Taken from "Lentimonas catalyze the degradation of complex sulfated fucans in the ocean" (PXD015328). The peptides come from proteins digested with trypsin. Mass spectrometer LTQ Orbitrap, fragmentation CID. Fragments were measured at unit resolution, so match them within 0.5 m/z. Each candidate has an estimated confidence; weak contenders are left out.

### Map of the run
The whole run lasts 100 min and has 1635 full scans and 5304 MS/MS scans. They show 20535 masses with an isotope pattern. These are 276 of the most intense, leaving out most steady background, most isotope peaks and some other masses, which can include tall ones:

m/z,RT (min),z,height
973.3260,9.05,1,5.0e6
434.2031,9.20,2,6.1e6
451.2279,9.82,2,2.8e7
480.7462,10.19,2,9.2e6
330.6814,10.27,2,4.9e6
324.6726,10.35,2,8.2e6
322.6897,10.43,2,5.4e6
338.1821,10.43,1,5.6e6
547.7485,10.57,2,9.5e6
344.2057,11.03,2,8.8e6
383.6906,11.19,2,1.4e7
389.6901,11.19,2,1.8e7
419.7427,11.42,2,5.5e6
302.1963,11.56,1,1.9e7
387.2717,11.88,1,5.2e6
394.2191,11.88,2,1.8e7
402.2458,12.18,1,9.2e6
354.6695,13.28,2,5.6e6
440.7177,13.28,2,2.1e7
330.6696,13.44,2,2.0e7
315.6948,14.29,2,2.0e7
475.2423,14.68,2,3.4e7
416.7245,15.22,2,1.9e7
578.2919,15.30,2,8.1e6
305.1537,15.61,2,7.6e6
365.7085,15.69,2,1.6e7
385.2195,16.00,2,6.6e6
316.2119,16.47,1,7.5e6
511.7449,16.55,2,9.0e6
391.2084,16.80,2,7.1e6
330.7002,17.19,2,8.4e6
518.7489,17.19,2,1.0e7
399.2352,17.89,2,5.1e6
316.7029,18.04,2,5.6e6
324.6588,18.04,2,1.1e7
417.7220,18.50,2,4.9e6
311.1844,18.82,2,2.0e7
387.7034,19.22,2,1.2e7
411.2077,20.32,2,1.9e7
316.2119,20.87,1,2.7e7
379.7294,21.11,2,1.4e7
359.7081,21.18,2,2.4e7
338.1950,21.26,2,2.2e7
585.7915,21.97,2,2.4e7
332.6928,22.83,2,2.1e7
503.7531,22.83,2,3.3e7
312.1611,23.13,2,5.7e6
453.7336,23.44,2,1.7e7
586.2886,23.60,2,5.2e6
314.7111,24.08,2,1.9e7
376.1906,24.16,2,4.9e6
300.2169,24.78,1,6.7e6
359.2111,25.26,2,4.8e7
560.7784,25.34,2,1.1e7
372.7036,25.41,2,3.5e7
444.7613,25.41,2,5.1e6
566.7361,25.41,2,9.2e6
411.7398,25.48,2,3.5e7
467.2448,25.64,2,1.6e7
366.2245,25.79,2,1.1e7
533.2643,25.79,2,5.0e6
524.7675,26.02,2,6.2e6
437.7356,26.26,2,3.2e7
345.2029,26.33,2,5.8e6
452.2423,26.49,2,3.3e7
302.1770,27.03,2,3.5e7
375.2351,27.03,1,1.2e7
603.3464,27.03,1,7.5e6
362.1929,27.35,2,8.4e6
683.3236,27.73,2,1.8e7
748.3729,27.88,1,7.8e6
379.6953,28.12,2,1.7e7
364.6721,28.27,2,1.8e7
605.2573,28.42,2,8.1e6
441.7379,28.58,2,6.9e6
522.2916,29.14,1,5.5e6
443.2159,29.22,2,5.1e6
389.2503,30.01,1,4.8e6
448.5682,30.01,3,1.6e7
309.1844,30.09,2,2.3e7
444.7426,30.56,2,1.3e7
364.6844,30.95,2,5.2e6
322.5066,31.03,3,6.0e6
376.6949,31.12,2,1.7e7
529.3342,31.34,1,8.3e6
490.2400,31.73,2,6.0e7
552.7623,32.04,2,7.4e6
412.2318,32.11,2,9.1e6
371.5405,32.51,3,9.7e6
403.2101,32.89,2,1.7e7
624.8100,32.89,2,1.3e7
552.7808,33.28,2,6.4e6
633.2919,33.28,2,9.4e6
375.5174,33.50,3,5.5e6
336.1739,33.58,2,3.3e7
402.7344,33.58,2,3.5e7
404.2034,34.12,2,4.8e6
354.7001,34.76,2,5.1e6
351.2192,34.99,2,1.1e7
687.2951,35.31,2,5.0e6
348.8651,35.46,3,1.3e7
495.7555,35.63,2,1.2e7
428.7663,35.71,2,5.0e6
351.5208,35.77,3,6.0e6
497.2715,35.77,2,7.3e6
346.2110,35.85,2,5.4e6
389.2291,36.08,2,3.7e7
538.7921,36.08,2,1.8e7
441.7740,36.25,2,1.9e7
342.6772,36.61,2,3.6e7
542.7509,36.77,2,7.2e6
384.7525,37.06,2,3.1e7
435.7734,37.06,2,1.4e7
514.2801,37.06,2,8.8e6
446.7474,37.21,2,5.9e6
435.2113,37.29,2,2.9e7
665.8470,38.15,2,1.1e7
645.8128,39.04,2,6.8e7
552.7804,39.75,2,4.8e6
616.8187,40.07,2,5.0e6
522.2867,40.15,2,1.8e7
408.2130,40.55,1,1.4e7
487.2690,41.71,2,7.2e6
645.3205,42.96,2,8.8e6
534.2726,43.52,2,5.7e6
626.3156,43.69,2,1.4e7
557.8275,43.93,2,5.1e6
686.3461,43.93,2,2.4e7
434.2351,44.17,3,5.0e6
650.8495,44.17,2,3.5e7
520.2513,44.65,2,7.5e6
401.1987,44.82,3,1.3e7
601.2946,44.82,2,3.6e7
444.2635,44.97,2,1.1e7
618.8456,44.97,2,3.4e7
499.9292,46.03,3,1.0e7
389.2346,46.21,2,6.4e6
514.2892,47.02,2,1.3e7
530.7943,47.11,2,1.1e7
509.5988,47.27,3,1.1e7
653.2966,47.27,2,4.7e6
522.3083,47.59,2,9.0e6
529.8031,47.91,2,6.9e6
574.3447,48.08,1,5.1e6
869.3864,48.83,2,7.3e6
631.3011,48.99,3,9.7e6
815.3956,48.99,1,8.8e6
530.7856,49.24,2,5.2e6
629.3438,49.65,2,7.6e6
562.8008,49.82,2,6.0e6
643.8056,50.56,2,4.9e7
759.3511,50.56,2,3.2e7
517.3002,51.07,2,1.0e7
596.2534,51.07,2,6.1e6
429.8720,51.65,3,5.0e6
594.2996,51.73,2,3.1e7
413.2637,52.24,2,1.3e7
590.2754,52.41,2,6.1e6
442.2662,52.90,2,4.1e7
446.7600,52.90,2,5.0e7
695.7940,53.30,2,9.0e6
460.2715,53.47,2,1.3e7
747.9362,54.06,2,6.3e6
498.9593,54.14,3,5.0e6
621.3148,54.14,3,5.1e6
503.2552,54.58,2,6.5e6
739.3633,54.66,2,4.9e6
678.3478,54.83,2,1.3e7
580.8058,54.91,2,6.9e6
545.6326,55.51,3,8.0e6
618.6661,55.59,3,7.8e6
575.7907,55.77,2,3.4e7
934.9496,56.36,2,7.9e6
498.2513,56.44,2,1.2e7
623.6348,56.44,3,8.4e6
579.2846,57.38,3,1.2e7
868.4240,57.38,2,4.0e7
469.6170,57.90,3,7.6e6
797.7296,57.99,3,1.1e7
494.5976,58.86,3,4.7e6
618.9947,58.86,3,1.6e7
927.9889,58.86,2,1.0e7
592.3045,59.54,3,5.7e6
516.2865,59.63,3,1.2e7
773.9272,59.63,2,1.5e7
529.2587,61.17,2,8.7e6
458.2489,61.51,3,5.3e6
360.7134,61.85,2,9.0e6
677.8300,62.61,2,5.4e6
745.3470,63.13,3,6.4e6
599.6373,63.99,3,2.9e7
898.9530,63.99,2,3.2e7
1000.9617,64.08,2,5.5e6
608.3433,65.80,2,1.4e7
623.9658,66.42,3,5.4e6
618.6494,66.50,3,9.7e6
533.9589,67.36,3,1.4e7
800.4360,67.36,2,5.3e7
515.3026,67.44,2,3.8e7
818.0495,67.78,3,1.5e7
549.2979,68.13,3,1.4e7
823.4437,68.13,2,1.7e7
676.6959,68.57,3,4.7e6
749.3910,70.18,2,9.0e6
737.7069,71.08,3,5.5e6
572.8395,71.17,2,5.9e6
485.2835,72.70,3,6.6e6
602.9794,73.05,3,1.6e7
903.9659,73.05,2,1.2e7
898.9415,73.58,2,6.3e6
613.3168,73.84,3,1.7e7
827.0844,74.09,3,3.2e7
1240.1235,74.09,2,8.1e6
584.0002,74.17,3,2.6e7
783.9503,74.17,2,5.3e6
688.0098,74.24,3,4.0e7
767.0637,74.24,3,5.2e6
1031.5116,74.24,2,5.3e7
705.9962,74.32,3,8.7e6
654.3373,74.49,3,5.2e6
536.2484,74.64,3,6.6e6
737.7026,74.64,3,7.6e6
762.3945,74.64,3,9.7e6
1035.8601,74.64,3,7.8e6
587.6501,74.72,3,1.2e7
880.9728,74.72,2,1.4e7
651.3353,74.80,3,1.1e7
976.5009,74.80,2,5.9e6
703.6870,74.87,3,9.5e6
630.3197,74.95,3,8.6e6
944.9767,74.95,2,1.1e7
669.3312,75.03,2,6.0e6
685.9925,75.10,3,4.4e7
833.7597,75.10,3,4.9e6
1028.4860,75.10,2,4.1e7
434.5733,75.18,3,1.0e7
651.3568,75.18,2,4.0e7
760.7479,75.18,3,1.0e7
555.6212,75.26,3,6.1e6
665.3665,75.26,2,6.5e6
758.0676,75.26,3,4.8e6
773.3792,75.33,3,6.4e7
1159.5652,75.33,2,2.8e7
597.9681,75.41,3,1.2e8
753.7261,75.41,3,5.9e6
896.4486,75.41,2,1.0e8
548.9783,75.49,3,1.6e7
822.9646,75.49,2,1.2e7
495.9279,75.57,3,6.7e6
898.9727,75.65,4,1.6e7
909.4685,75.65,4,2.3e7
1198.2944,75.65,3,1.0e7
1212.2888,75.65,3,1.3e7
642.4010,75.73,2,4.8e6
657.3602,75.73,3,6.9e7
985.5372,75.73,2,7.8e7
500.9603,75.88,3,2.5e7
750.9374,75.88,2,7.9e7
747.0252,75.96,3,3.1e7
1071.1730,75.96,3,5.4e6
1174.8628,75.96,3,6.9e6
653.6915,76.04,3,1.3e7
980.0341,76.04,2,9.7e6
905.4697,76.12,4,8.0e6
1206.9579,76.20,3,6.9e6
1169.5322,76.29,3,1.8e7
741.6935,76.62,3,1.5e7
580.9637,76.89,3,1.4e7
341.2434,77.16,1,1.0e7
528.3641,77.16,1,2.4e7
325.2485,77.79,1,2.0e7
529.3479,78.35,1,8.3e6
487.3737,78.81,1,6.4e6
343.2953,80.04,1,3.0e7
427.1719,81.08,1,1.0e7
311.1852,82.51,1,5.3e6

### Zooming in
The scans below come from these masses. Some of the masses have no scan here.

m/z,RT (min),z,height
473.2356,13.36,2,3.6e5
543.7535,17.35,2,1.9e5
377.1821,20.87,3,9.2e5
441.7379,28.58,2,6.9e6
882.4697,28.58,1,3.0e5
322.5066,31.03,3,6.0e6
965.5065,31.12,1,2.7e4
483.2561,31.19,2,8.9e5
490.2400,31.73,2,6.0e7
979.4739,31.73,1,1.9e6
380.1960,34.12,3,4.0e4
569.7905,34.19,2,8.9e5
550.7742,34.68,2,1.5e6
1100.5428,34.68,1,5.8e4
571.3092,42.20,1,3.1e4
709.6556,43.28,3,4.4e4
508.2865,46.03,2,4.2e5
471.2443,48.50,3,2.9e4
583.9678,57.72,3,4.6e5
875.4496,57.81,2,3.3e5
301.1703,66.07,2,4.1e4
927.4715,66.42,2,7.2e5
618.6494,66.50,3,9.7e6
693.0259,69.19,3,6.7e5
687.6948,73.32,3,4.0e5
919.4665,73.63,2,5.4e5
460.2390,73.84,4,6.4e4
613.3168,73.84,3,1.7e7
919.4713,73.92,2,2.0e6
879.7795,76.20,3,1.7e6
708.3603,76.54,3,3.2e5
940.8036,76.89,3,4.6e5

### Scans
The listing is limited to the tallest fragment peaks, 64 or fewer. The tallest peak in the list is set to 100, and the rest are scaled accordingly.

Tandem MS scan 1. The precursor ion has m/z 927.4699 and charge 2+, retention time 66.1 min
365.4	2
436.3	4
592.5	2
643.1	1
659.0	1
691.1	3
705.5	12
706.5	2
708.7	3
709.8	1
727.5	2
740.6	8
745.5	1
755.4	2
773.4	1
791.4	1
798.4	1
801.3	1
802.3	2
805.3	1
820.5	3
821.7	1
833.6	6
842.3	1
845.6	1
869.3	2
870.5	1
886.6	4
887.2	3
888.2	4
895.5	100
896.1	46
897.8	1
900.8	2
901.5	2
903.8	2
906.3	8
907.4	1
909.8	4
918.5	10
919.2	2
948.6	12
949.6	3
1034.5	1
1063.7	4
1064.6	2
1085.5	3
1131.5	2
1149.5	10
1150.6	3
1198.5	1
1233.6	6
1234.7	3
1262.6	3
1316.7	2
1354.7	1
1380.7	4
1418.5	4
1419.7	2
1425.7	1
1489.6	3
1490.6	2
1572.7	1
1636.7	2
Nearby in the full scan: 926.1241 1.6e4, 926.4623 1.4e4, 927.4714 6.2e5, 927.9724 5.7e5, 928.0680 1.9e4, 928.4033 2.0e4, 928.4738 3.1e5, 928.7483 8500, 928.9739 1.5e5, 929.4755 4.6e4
Fragment annotation: 436.3 y4+; 592.5 y6+; 691.1 y13++; 705.5 y7+; 706.5 y7+ M+1; 740.6 y14++; 820.5 y8+; 821.7 y8+ M+1; 833.6 y16++; 888.2 b9-H2O+; 906.3 b9+; 907.4 b9+ M+1; 918.5 parent-H2O++; 948.6 y9+; 949.6 y9+ M+1; 1063.7 y10+; 1064.6 y10+ M+1; 1131.5 b11-H2O+; 1149.5 b11+; 1150.6 b11+ M+1; 1233.6 y12+; 1234.7 y12+ M+1; 1262.6 b12+; 1380.7 y13+; 1418.5 b14+; 1489.6 b15+; 1490.6 b15+ M+1; 1636.7 b16+
Match: STGEVM(ox)GLDKDLGVAFAK
Conf.: 99%
Lower-ranked matches: none

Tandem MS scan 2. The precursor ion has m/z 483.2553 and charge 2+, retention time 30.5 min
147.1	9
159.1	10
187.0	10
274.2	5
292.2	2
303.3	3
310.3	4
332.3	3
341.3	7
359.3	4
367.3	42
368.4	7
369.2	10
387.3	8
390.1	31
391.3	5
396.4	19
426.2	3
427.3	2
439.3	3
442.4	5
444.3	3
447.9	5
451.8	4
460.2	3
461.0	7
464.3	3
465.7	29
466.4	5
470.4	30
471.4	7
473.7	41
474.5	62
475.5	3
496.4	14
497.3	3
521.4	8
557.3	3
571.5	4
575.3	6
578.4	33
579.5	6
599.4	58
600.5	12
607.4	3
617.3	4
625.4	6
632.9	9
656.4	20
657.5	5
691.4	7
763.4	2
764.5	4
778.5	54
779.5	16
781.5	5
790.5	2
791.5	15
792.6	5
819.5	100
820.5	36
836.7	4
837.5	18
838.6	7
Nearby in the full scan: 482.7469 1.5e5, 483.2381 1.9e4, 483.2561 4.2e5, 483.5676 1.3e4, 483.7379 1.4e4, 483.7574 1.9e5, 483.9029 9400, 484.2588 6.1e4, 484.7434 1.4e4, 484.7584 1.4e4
Fragment annotation: 147.1 y1+; 292.2 y2-H2O+; 310.3 y2+; 341.3 b3+; 367.3 y3+; 368.4 y3+ M+1; 470.4 b4+; 471.4 b4+ M+1; 474.5 parent-H2O++; 496.4 y4+; 497.3 y4+ M+1; 599.4 b5+; 600.5 b5+ M+1; 607.4 y5-H2O+; 625.4 y5+; 656.4 b6+; 657.5 b6+ M+1; 763.4 y6-H2O+; 764.5 y6-NH3+; 781.5 y6+; 791.5 a7+; 819.5 b7+; 820.5 b7+ M+1
Match: ALREEGYK
Conf.: 99%
Lower-ranked matches: none

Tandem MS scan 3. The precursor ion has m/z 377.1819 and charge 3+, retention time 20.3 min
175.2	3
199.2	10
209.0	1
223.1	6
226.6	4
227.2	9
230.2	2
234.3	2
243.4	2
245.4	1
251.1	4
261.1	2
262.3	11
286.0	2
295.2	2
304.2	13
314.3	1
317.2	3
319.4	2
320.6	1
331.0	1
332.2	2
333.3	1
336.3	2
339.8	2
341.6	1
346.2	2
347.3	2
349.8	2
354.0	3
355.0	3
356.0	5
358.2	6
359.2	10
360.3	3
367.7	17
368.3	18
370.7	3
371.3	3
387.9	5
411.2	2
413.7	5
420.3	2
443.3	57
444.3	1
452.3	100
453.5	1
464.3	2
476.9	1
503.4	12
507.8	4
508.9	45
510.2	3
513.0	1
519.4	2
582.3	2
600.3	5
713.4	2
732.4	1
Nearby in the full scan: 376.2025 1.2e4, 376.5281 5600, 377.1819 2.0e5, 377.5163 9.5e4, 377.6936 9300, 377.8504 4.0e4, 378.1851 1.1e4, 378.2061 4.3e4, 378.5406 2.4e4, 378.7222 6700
Fragment annotation: 175.2 y1+; 199.2 a2+; 227.2 b2+; 304.2 y2+; 387.9 y6++; 413.7 b7++; 443.3 y7-H2O++; 452.3 y7++; 503.4 b4+; 508.9 y8++
Match: IIEM(ox)HADER
Conf.: 99%
Lower-ranked matches: none

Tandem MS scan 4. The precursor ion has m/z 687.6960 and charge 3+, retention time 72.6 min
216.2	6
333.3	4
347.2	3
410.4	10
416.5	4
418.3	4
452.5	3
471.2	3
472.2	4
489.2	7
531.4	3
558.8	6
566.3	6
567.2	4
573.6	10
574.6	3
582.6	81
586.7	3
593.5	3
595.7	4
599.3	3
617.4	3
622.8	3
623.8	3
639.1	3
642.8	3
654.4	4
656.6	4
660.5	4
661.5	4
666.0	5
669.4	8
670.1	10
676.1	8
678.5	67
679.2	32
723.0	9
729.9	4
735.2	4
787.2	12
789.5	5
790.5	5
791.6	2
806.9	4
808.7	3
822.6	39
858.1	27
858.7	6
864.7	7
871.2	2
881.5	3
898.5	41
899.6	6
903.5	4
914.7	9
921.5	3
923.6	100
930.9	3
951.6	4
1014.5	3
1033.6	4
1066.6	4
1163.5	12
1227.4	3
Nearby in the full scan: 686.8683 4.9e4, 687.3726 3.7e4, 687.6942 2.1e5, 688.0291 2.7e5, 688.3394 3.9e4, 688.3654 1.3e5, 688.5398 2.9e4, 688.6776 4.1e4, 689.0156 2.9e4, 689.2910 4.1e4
Fragment annotation: 216.2 b2+; 333.3 y3+; 347.2 b3+; 418.3 b4+; 472.2 b5-NH3+; 489.2 b5+; 573.6 y11-H2O++ or y11-NH3++; 582.6 y11++; 593.5 y5+; 617.4 b6+; 639.1 y12++; 723.0 y14++; 787.2 y15++; 789.5 y7-H2O+; 790.5 y7-NH3+; 791.6 y7-NH3+ M+1; 822.6 y16++; 858.1 y17++; 881.5 b9-NH3+; 898.5 b9+; 899.6 b9+ M+1; 914.7 y18-H2O++; 923.6 y18++; 951.6 y9+; 1066.6 y10+; 1163.5 y11+
Match: SQMAAKPALPDSGDVFISVK
Conf.: 99%
Lower-ranked matches: none

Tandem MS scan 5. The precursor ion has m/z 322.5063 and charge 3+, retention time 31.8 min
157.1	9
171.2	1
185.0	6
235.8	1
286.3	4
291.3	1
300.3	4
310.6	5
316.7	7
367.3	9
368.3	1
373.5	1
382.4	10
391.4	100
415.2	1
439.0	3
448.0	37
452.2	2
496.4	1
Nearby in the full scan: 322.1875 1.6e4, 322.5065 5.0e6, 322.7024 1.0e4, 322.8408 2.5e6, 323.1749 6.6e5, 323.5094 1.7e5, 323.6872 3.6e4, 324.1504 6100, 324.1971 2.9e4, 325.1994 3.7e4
Fragment annotation: 157.1 a2+; 185.0 b2+; 300.3 b5++; 316.7 parent-H2O+++; 367.3 y3+; 368.3 y3+ M+1; 382.4 y6-H2O++; 391.4 y6++; 439.0 y7-H2O++; 448.0 y7++
Match: ALREEGYK
Conf.: 98%
Lower-ranked matches: none

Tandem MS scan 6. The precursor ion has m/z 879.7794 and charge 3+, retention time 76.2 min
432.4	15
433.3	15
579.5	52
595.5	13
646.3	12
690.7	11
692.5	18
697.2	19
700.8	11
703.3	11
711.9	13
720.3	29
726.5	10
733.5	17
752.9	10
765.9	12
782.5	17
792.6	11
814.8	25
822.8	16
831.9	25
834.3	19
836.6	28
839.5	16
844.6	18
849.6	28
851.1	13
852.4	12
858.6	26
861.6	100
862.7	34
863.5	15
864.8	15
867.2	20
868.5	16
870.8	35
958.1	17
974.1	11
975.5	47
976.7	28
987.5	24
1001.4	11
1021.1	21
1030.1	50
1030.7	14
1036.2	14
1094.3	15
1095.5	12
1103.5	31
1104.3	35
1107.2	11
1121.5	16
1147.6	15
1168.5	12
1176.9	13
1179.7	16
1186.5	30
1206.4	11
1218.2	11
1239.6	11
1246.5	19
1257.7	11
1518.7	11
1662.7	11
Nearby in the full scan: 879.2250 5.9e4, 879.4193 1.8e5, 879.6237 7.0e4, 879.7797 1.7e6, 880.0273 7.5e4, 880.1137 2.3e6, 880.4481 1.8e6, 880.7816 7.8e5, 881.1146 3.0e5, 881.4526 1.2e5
Fragment annotation: 432.4 y3+; 579.5 y4+; 692.5 y5+; 703.3 b14++; 726.5 y11++; 831.9 b16++; 839.5 y13++; 975.5 y7+; 1021.1 b19-H2O++; 1030.1 b19++; 1103.5 b20++; 1168.5 b21++ or b12-H2O+; 1186.5 b12+; 1257.7 b13+; 1662.7 b16+
Match: ASLGTSSNQ(deam)ILIAFEEPWLFEQR
Conf.: 45%
Lower-ranked matches: ASLGTSSN(deam)QILIAFEEPWLFEQR, probability 40%; another sequence or form, probability 15%
The fragments leave the site open.

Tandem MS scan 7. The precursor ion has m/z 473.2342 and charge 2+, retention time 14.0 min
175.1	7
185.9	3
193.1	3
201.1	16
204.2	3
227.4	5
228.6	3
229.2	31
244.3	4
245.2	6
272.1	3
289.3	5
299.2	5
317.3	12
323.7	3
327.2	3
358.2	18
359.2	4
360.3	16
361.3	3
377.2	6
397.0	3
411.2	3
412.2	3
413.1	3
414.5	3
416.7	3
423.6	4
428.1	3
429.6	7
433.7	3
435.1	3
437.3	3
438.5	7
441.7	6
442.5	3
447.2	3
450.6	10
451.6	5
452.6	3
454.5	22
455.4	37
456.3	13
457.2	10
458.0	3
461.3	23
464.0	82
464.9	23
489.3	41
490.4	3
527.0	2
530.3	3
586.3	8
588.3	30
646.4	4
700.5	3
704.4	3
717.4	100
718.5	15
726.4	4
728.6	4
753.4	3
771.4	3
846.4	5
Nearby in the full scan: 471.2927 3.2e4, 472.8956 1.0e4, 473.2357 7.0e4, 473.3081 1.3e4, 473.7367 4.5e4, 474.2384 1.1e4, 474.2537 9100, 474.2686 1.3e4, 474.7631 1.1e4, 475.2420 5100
Fragment annotation: 175.1 y1+; 201.1 a2+; 229.2 b2+; 289.3 y2+; 358.2 b3+; 360.3 y3+; 361.3 y3+ M+1; 464.0 parent-H2O++; 489.3 y4+; 490.4 y4+ M+1; 586.3 b5+; 588.3 y5+; 717.4 y6+; 718.5 y6+ M+1; 753.4 b7-H2O+; 771.4 b7+; 846.4 y7+
Match: VEEVEANR
Conf.: 99%
Lower-ranked matches: none

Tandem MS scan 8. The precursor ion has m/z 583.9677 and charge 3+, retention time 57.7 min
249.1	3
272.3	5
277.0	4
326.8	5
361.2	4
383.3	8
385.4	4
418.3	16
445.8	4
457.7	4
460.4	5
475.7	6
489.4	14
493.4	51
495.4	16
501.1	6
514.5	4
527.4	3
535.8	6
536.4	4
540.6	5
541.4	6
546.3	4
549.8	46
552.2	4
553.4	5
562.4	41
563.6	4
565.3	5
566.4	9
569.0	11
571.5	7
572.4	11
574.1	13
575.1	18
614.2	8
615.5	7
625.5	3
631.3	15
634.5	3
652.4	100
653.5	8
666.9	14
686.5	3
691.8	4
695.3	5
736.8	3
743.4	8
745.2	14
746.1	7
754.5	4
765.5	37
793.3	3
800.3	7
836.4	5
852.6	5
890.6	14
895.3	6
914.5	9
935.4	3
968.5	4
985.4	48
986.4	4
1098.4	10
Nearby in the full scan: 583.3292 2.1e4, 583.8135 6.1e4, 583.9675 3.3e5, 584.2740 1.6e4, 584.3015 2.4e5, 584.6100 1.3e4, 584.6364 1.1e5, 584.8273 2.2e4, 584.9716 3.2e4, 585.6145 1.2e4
Fragment annotation: 383.3 y7++; 418.3 y4+; 457.7 b8++; 475.7 y9++; 489.4 y5+; 493.4 b9++; 549.8 b10++; 569.0 y11++; 614.2 b5+; 625.5 y12++; 631.3 b11++; 652.4 y6+; 666.9 b12++; 695.3 b13++; 754.5 y14++; 765.5 y7+; 800.3 b7+; 836.4 y8+; 914.5 b8+; 968.5 b9-NH3+; 985.4 b9+; 986.4 b9+ M+1
Match: IEEELGENAIYAGTLK
Conf.: 99%
Lower-ranked matches: none

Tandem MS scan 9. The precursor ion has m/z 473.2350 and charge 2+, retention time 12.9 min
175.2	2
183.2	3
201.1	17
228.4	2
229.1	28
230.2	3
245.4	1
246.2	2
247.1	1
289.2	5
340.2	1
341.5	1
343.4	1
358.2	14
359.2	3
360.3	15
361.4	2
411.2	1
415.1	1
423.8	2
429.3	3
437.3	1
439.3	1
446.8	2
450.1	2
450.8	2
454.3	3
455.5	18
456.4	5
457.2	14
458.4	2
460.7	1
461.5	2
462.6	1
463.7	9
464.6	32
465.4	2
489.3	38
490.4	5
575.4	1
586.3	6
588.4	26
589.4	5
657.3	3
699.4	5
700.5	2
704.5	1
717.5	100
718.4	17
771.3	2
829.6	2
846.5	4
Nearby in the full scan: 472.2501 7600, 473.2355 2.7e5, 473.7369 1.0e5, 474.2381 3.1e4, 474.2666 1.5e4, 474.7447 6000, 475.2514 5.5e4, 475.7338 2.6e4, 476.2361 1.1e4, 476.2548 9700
The same precursor as scan 7. Shared peaks include that scan's b3+, b5+, y2+, y3+, y4+, y5+, y6+ and y7+.
Fragment annotation: 201.1 a2+; 229.1 b2+; 289.2 y2+; 358.2 b3+; 360.3 y3+; 361.4 y3+ M+1; 423.8 y7++; 429.3 a4+; 457.2 b4+; 458.4 b4+ M+1; 464.6 parent-H2O++; 489.3 y4+; 490.4 y4+ M+1; 586.3 b5+; 588.4 y5+; 589.4 y5+ M+1; 657.3 b6+; 699.4 y6-H2O+; 717.5 y6+; 718.4 y6+ M+1; 846.5 y7+
Match: VEEVEANR
Conf.: 99%
Lower-ranked matches: none

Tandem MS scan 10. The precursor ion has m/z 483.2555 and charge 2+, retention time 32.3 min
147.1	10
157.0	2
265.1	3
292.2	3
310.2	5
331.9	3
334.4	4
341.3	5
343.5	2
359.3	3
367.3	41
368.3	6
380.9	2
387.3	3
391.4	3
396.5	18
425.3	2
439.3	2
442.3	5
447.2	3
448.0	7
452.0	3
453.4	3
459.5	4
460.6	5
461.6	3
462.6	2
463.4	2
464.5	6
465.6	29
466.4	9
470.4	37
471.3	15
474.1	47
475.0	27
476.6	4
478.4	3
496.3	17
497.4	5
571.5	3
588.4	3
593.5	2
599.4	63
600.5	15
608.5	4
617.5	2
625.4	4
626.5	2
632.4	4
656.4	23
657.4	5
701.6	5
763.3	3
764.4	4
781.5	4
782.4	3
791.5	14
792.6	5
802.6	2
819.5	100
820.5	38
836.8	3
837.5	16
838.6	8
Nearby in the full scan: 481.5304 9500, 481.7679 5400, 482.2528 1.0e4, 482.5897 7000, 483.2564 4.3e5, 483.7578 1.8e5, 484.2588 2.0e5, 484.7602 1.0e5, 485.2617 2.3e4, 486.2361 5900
The same precursor as scan 2, but 2 min later. Recurring here: that scan's b6+, b7+, y1+, y2+, y3+, y4+, y5+ and y6+.
Fragment annotation: 147.1 y1+; 292.2 y2-H2O+; 310.2 y2+; 341.3 b3+; 367.3 y3+; 368.3 y3+ M+1; 442.3 a4+; 470.4 b4+; 471.3 b4+ M+1; 474.1 parent-H2O++; 478.4 y4-H2O+; 496.3 y4+; 497.4 y4+ M+1; 599.4 b5+; 600.5 b5+ M+1; 625.4 y5+; 656.4 b6+; 657.4 b6+ M+1; 764.4 y6-NH3+; 781.5 y6+; 791.5 a7+; 819.5 b7+; 820.5 b7+ M+1
Match: ALREEGYK
Conf.: 99%
Lower-ranked matches: none

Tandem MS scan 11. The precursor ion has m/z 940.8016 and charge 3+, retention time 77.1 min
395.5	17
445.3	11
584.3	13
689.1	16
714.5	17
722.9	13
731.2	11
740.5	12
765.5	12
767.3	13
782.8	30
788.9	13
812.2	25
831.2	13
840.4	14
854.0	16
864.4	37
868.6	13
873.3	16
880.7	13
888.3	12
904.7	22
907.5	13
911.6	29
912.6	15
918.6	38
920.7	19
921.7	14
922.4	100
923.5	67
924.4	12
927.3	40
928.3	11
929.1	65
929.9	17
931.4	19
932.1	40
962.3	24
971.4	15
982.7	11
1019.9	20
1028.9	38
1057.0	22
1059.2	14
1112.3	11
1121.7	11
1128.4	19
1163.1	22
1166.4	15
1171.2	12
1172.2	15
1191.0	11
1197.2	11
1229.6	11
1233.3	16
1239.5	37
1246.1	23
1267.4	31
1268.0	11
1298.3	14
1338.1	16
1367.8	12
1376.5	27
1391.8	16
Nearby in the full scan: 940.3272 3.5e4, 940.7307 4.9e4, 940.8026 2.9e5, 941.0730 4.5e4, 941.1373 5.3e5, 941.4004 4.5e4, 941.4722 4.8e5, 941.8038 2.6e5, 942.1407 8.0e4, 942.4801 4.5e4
Fragment annotation: 722.9 b14++; 765.5 y6+; 911.6 b17-H2O++; 920.7 b17++; 971.4 b18++; 1028.9 b19++; 1121.7 b20++; 1128.4 y9+; 1163.1 b21-H2O++; 1172.2 b21++; 1191.0 y21++; 1229.6 y10+; 1338.1 b24++; 1376.5 y11+
Match: VIEVHIGTLPADQAFTFTDWTAEMK
Conf.: 99%
Lower-ranked matches: none

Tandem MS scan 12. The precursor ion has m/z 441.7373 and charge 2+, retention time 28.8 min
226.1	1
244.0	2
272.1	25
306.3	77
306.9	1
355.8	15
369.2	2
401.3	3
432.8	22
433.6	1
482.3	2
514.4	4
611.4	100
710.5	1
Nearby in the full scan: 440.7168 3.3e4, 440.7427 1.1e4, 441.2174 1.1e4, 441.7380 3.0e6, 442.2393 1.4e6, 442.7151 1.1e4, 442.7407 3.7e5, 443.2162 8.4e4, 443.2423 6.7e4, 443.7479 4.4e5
Fragment annotation: 272.1 b3+ or y2+; 306.3 y5++; 355.8 y6++; 369.2 b4+; 401.3 y3+; 432.8 parent-H2O++; 482.3 b5+; 514.4 y4+; 611.4 y5+
Match: GDVPIEPR
Conf.: 99%
Lower-ranked matches: none

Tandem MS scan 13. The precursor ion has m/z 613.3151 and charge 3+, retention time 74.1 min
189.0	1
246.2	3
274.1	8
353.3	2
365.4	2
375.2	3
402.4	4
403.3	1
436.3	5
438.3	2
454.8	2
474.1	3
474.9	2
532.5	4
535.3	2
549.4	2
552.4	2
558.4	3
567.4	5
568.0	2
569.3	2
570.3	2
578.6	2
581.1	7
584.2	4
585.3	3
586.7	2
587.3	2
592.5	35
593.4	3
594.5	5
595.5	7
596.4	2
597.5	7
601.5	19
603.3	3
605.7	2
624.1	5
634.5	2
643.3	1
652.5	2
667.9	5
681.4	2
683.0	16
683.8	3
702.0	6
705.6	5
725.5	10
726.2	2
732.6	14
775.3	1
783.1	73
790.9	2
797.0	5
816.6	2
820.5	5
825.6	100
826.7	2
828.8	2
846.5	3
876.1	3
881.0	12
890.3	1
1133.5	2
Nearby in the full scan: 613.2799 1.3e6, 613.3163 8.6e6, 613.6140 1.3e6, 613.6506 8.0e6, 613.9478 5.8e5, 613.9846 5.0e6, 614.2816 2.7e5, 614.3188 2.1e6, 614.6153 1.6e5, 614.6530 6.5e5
Compared with scan 1, this peptide measures about 16.00 Da lighter. Shared peaks include that scan's y4+, y6+, y7+ and y8+. Shifted by that mass, divided by the ion's charge: scan 1's b11+ to 1133.5, y13++ to 683.0, y14++ to 732.6, y16++ to 825.6.
Fragment annotation: 246.2 b3+; 375.2 b4+; 436.3 y4+; 532.5 y10++; 535.3 y5+; 567.4 b11++; 592.5 y6+; 593.4 y6+ M+1; 624.1 b12++; 652.5 b13++; 683.0 y13++; 702.0 b14++; 705.6 y7+; 732.6 y14++; 797.0 y15++; 820.5 y8+; 825.6 y16++; 846.5 b17++; 876.1 y17++; 1133.5 b11+
Match: STGEVMGLDKDLGVAFAK
Conf.: 99%
Lower-ranked matches: none

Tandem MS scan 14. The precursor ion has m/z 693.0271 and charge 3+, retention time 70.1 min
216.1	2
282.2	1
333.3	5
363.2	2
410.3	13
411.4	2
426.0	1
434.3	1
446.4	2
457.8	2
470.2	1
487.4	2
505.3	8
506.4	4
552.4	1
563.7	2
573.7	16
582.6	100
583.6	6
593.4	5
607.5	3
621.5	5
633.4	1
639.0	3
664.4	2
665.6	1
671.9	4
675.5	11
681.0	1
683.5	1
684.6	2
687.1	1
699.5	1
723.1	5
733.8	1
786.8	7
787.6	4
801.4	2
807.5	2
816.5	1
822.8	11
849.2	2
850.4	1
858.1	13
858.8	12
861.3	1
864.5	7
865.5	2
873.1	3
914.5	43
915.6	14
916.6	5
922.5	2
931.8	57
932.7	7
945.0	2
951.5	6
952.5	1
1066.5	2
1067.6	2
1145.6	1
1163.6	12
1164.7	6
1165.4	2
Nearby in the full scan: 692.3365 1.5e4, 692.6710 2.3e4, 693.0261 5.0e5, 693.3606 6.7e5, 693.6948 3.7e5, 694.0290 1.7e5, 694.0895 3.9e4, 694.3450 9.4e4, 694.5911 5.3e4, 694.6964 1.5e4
Against scan 4, this peptide measures about 15.99 Da heavier. Recurring here: that scan's y9+, y10+, y11+, y11++, y12++, y14++, y16++ and y17++. Moved by the same mass, divided by the ion's charge: scan 4's b5+ to 505.3, b9+ to 914.5, y18++ to 931.8.
Fragment annotation: 216.1 b2+; 333.3 y3+; 505.3 b5+; 563.7 b11++; 573.7 y11-H2O++ or y11-NH3++; 582.6 y11++; 593.4 y5+; 607.5 b12++; 639.0 y12++; 675.5 y6-NH3+; 723.1 y14++; 822.8 y16++; 858.1 y17++; 864.5 y8+; 865.5 y8+ M+1; 873.1 b17++; 914.5 b9+; 915.6 b9+ M+1; 922.5 y18-H2O++; 931.8 y18++; 951.5 y9+; 952.5 y9+ M+1; 1066.5 y10+; 1067.6 y10+ M+1; 1163.6 y11+; 1164.7 y11+ M+1
Match: SQM(ox)AAKPALPDSGDVFISVK
Conf.: 99%
Lower-ranked matches: none

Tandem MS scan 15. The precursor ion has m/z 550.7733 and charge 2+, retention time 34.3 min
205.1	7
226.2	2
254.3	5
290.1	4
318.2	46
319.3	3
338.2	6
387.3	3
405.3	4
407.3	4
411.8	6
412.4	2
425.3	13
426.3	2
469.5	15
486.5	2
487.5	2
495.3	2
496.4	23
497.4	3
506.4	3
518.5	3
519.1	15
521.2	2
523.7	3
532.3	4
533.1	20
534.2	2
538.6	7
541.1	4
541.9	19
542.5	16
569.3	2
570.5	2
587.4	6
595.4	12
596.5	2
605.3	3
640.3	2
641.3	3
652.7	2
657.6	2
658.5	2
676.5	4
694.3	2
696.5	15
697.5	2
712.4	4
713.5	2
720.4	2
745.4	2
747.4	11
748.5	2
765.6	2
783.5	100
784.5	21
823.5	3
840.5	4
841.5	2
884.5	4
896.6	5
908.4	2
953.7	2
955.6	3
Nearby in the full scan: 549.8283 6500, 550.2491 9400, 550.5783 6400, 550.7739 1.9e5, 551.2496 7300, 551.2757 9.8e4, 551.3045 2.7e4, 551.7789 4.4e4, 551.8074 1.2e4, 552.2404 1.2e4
Fragment annotation: 205.1 b2+; 318.2 b3+; 338.2 y2+; 387.3 b4-H2O+; 405.3 b4+; 407.3 y3-H2O+; 425.3 y3+; 426.3 y3+ M+1; 496.4 y4+; 497.4 y4+ M+1; 506.4 b5+; 541.9 parent-H2O++; 587.4 b6-H2O+; 595.4 y5+; 596.5 y5+ M+1; 605.3 b6+; 676.5 b7+; 696.5 y6+; 697.5 y6+ M+1; 783.5 y7+; 784.5 y7+ M+1; 896.6 y8+
Match: M(ox)GISTVASYR
Conf.: 99%
Lower-ranked matches: none

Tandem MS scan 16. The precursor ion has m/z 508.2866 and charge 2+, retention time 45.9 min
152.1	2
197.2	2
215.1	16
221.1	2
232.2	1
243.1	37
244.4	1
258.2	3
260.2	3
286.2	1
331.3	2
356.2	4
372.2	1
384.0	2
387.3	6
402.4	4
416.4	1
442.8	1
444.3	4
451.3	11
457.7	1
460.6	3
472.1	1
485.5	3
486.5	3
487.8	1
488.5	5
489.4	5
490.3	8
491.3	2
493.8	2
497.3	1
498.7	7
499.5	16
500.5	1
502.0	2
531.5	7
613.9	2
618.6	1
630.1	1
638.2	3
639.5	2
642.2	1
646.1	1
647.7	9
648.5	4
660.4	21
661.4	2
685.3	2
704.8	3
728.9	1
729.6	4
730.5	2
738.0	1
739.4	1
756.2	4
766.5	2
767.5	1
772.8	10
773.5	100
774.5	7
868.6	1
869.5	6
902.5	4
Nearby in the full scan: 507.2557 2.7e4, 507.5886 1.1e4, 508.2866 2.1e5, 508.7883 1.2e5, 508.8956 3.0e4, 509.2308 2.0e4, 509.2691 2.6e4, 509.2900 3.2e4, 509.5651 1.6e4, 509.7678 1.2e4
Fragment annotation: 215.1 a2+; 243.1 b2+; 260.2 y2+; 356.2 b3+; 387.3 y7++; 402.4 y4+; 485.5 b4+; 499.5 parent-H2O++; 531.5 y5+; 660.4 y6+; 661.4 y6+ M+1; 773.5 y7+; 774.5 y7+ M+1; 869.5 b8+; 902.5 y8+
Match: LEIEEAALK
Conf.: 98%
Lower-ranked matches: none

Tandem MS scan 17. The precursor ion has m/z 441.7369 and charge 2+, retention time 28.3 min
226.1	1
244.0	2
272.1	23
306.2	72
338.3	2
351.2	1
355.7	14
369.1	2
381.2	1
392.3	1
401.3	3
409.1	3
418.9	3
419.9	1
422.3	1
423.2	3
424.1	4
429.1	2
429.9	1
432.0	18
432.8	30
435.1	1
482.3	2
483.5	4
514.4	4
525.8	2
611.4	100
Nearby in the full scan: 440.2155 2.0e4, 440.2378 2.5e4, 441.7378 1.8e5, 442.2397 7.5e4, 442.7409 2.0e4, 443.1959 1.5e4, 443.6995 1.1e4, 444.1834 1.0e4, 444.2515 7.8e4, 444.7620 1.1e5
Same precursor as scan 12 and at about the same time. The peaks in common include scan 12's y3+, y4+, y5+, y5++ and y6++.
Fragment annotation: 272.1 y2+ or b3+; 306.2 y5++; 355.7 y6++; 401.3 y3+; 432.8 parent-H2O++; 514.4 y4+; 611.4 y5+
Match: GDVPIEPR
Conf.: 98%
Lower-ranked matches: none

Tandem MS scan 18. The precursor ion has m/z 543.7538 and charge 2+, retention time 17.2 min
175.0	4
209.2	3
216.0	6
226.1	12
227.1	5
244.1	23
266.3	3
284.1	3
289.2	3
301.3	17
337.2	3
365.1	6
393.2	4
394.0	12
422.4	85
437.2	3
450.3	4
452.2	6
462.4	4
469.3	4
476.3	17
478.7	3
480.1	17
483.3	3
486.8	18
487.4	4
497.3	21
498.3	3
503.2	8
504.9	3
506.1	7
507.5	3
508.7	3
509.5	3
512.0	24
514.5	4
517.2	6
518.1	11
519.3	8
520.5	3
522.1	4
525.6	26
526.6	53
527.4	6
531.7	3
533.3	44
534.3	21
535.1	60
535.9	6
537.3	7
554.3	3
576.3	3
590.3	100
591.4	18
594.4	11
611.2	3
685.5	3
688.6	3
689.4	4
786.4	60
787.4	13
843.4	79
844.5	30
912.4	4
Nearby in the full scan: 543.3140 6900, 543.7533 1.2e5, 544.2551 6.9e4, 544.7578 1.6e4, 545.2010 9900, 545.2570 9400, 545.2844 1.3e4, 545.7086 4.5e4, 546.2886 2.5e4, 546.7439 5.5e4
Fragment annotation: 226.1 b2-H2O+; 244.1 b2+; 284.1 b3-NH3+; 301.3 b3+; 394.0 y8++; 422.4 y9++; 469.3 a5+; 476.3 y4+; 486.8 y10++; 497.3 b5+; 498.3 b5+ M+1; 533.3 y5+; 534.3 y5+ M+1; 535.1 parent-H2O++; 537.3 b6-NH3+; 554.3 b6+; 590.3 y6+; 591.4 y6+ M+1; 594.4 b7-NH3+; 611.2 b7+; 689.4 y7+; 786.4 y8+; 787.4 y8+ M+1; 843.4 y9+; 844.5 y9+ M+1; 912.4 b10+
Match: NEGPVGGPGM(ox)R
Conf.: 85%
Lower-ranked matches: NEGPVGGP(ox)GMR, probability 15%
The fragments leave the site open.

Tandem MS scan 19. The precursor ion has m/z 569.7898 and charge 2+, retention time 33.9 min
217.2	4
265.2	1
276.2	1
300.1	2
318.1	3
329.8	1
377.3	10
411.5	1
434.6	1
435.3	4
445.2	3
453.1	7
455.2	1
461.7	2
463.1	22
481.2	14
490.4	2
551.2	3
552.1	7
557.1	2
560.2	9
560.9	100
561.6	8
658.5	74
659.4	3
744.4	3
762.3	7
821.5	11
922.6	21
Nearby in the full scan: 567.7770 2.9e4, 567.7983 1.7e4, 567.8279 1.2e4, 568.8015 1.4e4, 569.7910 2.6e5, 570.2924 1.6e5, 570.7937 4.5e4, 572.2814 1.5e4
Fragment annotation: 217.2 b2+; 276.2 y2+; 300.1 b3-H2O+; 318.1 b3+; 377.3 y3+; 461.7 y8++; 463.1 b4-H2O+; 481.2 b4+; 490.4 y4+; 560.2 b5-H2O+; 560.9 parent-H2O++; 658.5 y6+; 659.4 y6+ M+1; 744.4 b7-H2O+; 762.3 b7+; 821.5 y7+; 922.6 y8+
Match: TDTYPAITTR
Conf.: 99%
Lower-ranked matches: none

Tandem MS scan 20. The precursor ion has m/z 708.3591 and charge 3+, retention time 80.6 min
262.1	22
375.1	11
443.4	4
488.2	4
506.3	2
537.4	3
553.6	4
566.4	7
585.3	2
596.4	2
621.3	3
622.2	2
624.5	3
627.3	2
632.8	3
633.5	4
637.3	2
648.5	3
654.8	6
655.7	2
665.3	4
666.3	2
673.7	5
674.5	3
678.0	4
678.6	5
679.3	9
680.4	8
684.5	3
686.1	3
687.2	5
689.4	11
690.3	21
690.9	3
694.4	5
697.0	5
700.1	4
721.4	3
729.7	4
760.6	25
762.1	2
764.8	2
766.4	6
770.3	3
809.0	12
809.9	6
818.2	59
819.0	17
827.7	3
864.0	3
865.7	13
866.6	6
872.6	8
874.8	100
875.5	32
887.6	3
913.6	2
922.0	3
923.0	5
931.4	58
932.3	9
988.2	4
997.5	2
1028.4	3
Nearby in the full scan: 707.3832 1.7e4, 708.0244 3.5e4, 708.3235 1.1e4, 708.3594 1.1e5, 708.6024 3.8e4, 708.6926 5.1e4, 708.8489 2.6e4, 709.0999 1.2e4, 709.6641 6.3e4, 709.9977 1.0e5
Fragment annotation: 262.1 b2+; 375.1 b3+; 488.2 b4+; 585.3 b5-H2O+; 632.8 y10++; 665.3 y5+; 666.3 y5+ M+1; 679.3 b12++; 760.6 y13++; 766.4 y6+; 809.0 y14-H2O++; 818.2 y14++; 865.7 y15-H2O++; 874.8 y15++; 931.4 y16++; 988.2 y17++; 1028.4 y8+
Match: FNIIDTPGHVDFTVEVYR with an M+1 precursor
Conf.: 99%
Lower-ranked matches: none

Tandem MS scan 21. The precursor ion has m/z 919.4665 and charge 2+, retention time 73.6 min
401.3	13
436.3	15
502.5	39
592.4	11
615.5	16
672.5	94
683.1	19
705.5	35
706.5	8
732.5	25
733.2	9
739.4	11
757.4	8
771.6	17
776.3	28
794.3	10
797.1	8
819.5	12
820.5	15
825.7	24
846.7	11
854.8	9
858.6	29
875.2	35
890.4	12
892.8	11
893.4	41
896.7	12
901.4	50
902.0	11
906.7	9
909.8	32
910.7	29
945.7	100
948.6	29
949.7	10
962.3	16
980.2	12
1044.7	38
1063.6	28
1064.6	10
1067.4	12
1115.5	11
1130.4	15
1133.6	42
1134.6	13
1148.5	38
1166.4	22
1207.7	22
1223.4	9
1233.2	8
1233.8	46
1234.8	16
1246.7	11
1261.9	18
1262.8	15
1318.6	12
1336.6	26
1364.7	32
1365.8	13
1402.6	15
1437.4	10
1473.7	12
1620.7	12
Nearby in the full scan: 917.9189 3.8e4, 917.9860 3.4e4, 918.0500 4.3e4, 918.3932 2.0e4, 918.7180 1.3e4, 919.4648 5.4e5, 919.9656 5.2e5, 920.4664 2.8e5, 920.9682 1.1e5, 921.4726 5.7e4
Same neutral mass as scan 13, in a different charge state and at about the same time. Shared peaks include that scan's y4+, y6+, y7+, y8+, y13++, y14++, y15++ and y16++.
Fragment annotation: 436.3 y4+; 592.4 y6+; 683.1 y13++; 705.5 y7+; 706.5 y7+ M+1; 732.5 y14++; 757.4 b8-H2O+; 797.1 y15++; 820.5 y8+; 825.7 y16++; 846.7 b17++; 890.4 b9+; 948.6 y9+; 949.7 y9+ M+1; 1063.6 y10+; 1064.6 y10+ M+1; 1115.5 b11-H2O+; 1133.6 b11+; 1134.6 b11+ M+1; 1233.8 y12+; 1234.8 y12+ M+1; 1246.7 b12+; 1364.7 y13+; 1365.8 y13+ M+1; 1402.6 b14+; 1473.7 b15+; 1620.7 b16+
Match: STGEVMGLDKDLGVAFAK
Conf.: 90%
Lower-ranked matches: none

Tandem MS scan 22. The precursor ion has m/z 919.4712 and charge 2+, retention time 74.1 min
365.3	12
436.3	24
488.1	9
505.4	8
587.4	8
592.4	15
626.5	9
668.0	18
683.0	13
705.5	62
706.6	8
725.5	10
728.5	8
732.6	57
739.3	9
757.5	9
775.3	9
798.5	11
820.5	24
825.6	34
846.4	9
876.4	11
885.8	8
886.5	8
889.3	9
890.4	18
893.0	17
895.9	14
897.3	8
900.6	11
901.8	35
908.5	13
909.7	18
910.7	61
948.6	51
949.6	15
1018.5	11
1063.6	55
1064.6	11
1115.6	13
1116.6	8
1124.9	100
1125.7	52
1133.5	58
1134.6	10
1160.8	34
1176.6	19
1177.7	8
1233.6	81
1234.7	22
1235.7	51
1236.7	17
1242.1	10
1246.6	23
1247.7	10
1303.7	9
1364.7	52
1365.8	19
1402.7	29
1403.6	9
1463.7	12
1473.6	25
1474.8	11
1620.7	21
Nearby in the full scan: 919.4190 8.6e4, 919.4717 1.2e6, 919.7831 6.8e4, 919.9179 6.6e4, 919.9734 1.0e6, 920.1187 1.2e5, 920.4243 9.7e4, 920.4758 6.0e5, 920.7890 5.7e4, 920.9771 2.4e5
The same neutral mass as scan 13, at another charge and at about the same time. Shared peaks include that scan's b17++, y4+, y6+, y7+, y8+, y13++, y14++ and y16++.
Fragment annotation: 365.3 y3+; 436.3 y4+; 587.4 b6-H2O+; 592.4 y6+; 683.0 y13++; 705.5 y7+; 706.6 y7+ M+1; 732.6 y14++; 757.5 b8-H2O+; 775.3 b8+; 820.5 y8+; 825.6 y16++; 846.4 b17++; 890.4 b9+; 910.7 parent-H2O++; 948.6 y9+; 949.6 y9+ M+1; 1018.5 b10+; 1063.6 y10+; 1064.6 y10+ M+1; 1115.6 b11-H2O+; 1133.5 b11+; 1134.6 b11+ M+1; 1176.6 y11+; 1177.7 y11+ M+1; 1233.6 y12+; 1234.7 y12+ M+1; 1246.6 b12+; 1247.7 b12+ M+1; 1303.7 b13+; 1364.7 y13+; 1365.8 y13+ M+1; 1402.7 b14+; 1403.6 b14+ M+1; 1473.6 b15+; 1474.8 b15+ M+1; 1620.7 b16+
Match: STGEVMGLDKDLGVAFAK
Conf.: 99%
Lower-ranked matches: none

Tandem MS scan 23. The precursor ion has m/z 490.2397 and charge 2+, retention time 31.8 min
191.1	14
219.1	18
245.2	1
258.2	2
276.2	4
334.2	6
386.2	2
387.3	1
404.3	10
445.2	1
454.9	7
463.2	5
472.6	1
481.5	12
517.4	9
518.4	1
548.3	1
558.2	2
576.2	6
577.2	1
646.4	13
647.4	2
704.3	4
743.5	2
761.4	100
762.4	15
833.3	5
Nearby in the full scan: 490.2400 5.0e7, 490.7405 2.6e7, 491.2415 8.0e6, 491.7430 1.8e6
Fragment annotation: 191.1 a2+; 219.1 b2+; 258.2 y2-H2O+; 276.2 y2+; 334.2 b3+; 404.3 y3+; 445.2 b4-H2O+; 454.9 y7++; 463.2 b4+; 481.5 parent-H2O++; 517.4 y4+; 518.4 y4+ M+1; 558.2 b5-H2O+; 576.2 b5+; 577.2 b5+ M+1; 646.4 y5+; 647.4 y5+ M+1; 704.3 b6+; 761.4 y6+; 762.4 y6+ M+1; 833.3 b7+
Match: AFDEIQEK
Conf.: 99%
Lower-ranked matches: none

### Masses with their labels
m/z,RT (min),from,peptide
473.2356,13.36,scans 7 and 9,VEEVEANR
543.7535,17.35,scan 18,NEGPVGGPGM(ox)R (site uncertain)
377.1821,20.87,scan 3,IIEM(ox)HADER
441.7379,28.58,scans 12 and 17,GDVPIEPR
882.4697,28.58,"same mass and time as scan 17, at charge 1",GDVPIEPR
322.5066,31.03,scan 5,ALREEGYK
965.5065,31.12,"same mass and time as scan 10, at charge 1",ALREEGYK
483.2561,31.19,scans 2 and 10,ALREEGYK
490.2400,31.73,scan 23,AFDEIQEK
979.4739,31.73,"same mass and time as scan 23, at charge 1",AFDEIQEK
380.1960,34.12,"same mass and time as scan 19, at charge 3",TDTYPAITTR
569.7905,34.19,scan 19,TDTYPAITTR
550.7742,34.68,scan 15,M(ox)GISTVASYR
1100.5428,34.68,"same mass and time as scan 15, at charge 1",M(ox)GISTVASYR
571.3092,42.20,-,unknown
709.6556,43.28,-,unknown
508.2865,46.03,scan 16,LEIEEAALK
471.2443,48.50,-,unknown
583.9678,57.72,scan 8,IEEELGENAIYAGTLK
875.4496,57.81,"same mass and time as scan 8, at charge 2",IEEELGENAIYAGTLK
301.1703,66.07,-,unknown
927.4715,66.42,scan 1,STGEVM(ox)GLDKDLGVAFAK
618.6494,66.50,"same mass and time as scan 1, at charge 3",STGEVM(ox)GLDKDLGVAFAK
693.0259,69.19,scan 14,SQM(ox)AAKPALPDSGDVFISVK
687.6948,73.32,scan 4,SQMAAKPALPDSGDVFISVK
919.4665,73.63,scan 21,STGEVMGLDKDLGVAFAK
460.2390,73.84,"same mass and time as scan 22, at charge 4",STGEVMGLDKDLGVAFAK
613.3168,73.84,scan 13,STGEVMGLDKDLGVAFAK
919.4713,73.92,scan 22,STGEVMGLDKDLGVAFAK
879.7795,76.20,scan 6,ASLGTSSNQ(deam)ILIAFEEPWLFEQR (site uncertain)
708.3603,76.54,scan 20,FNIIDTPGHVDFTVEVYR with an M+1 precursor
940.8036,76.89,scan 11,VIEVHIGTLPADQAFTFTDWTAEMK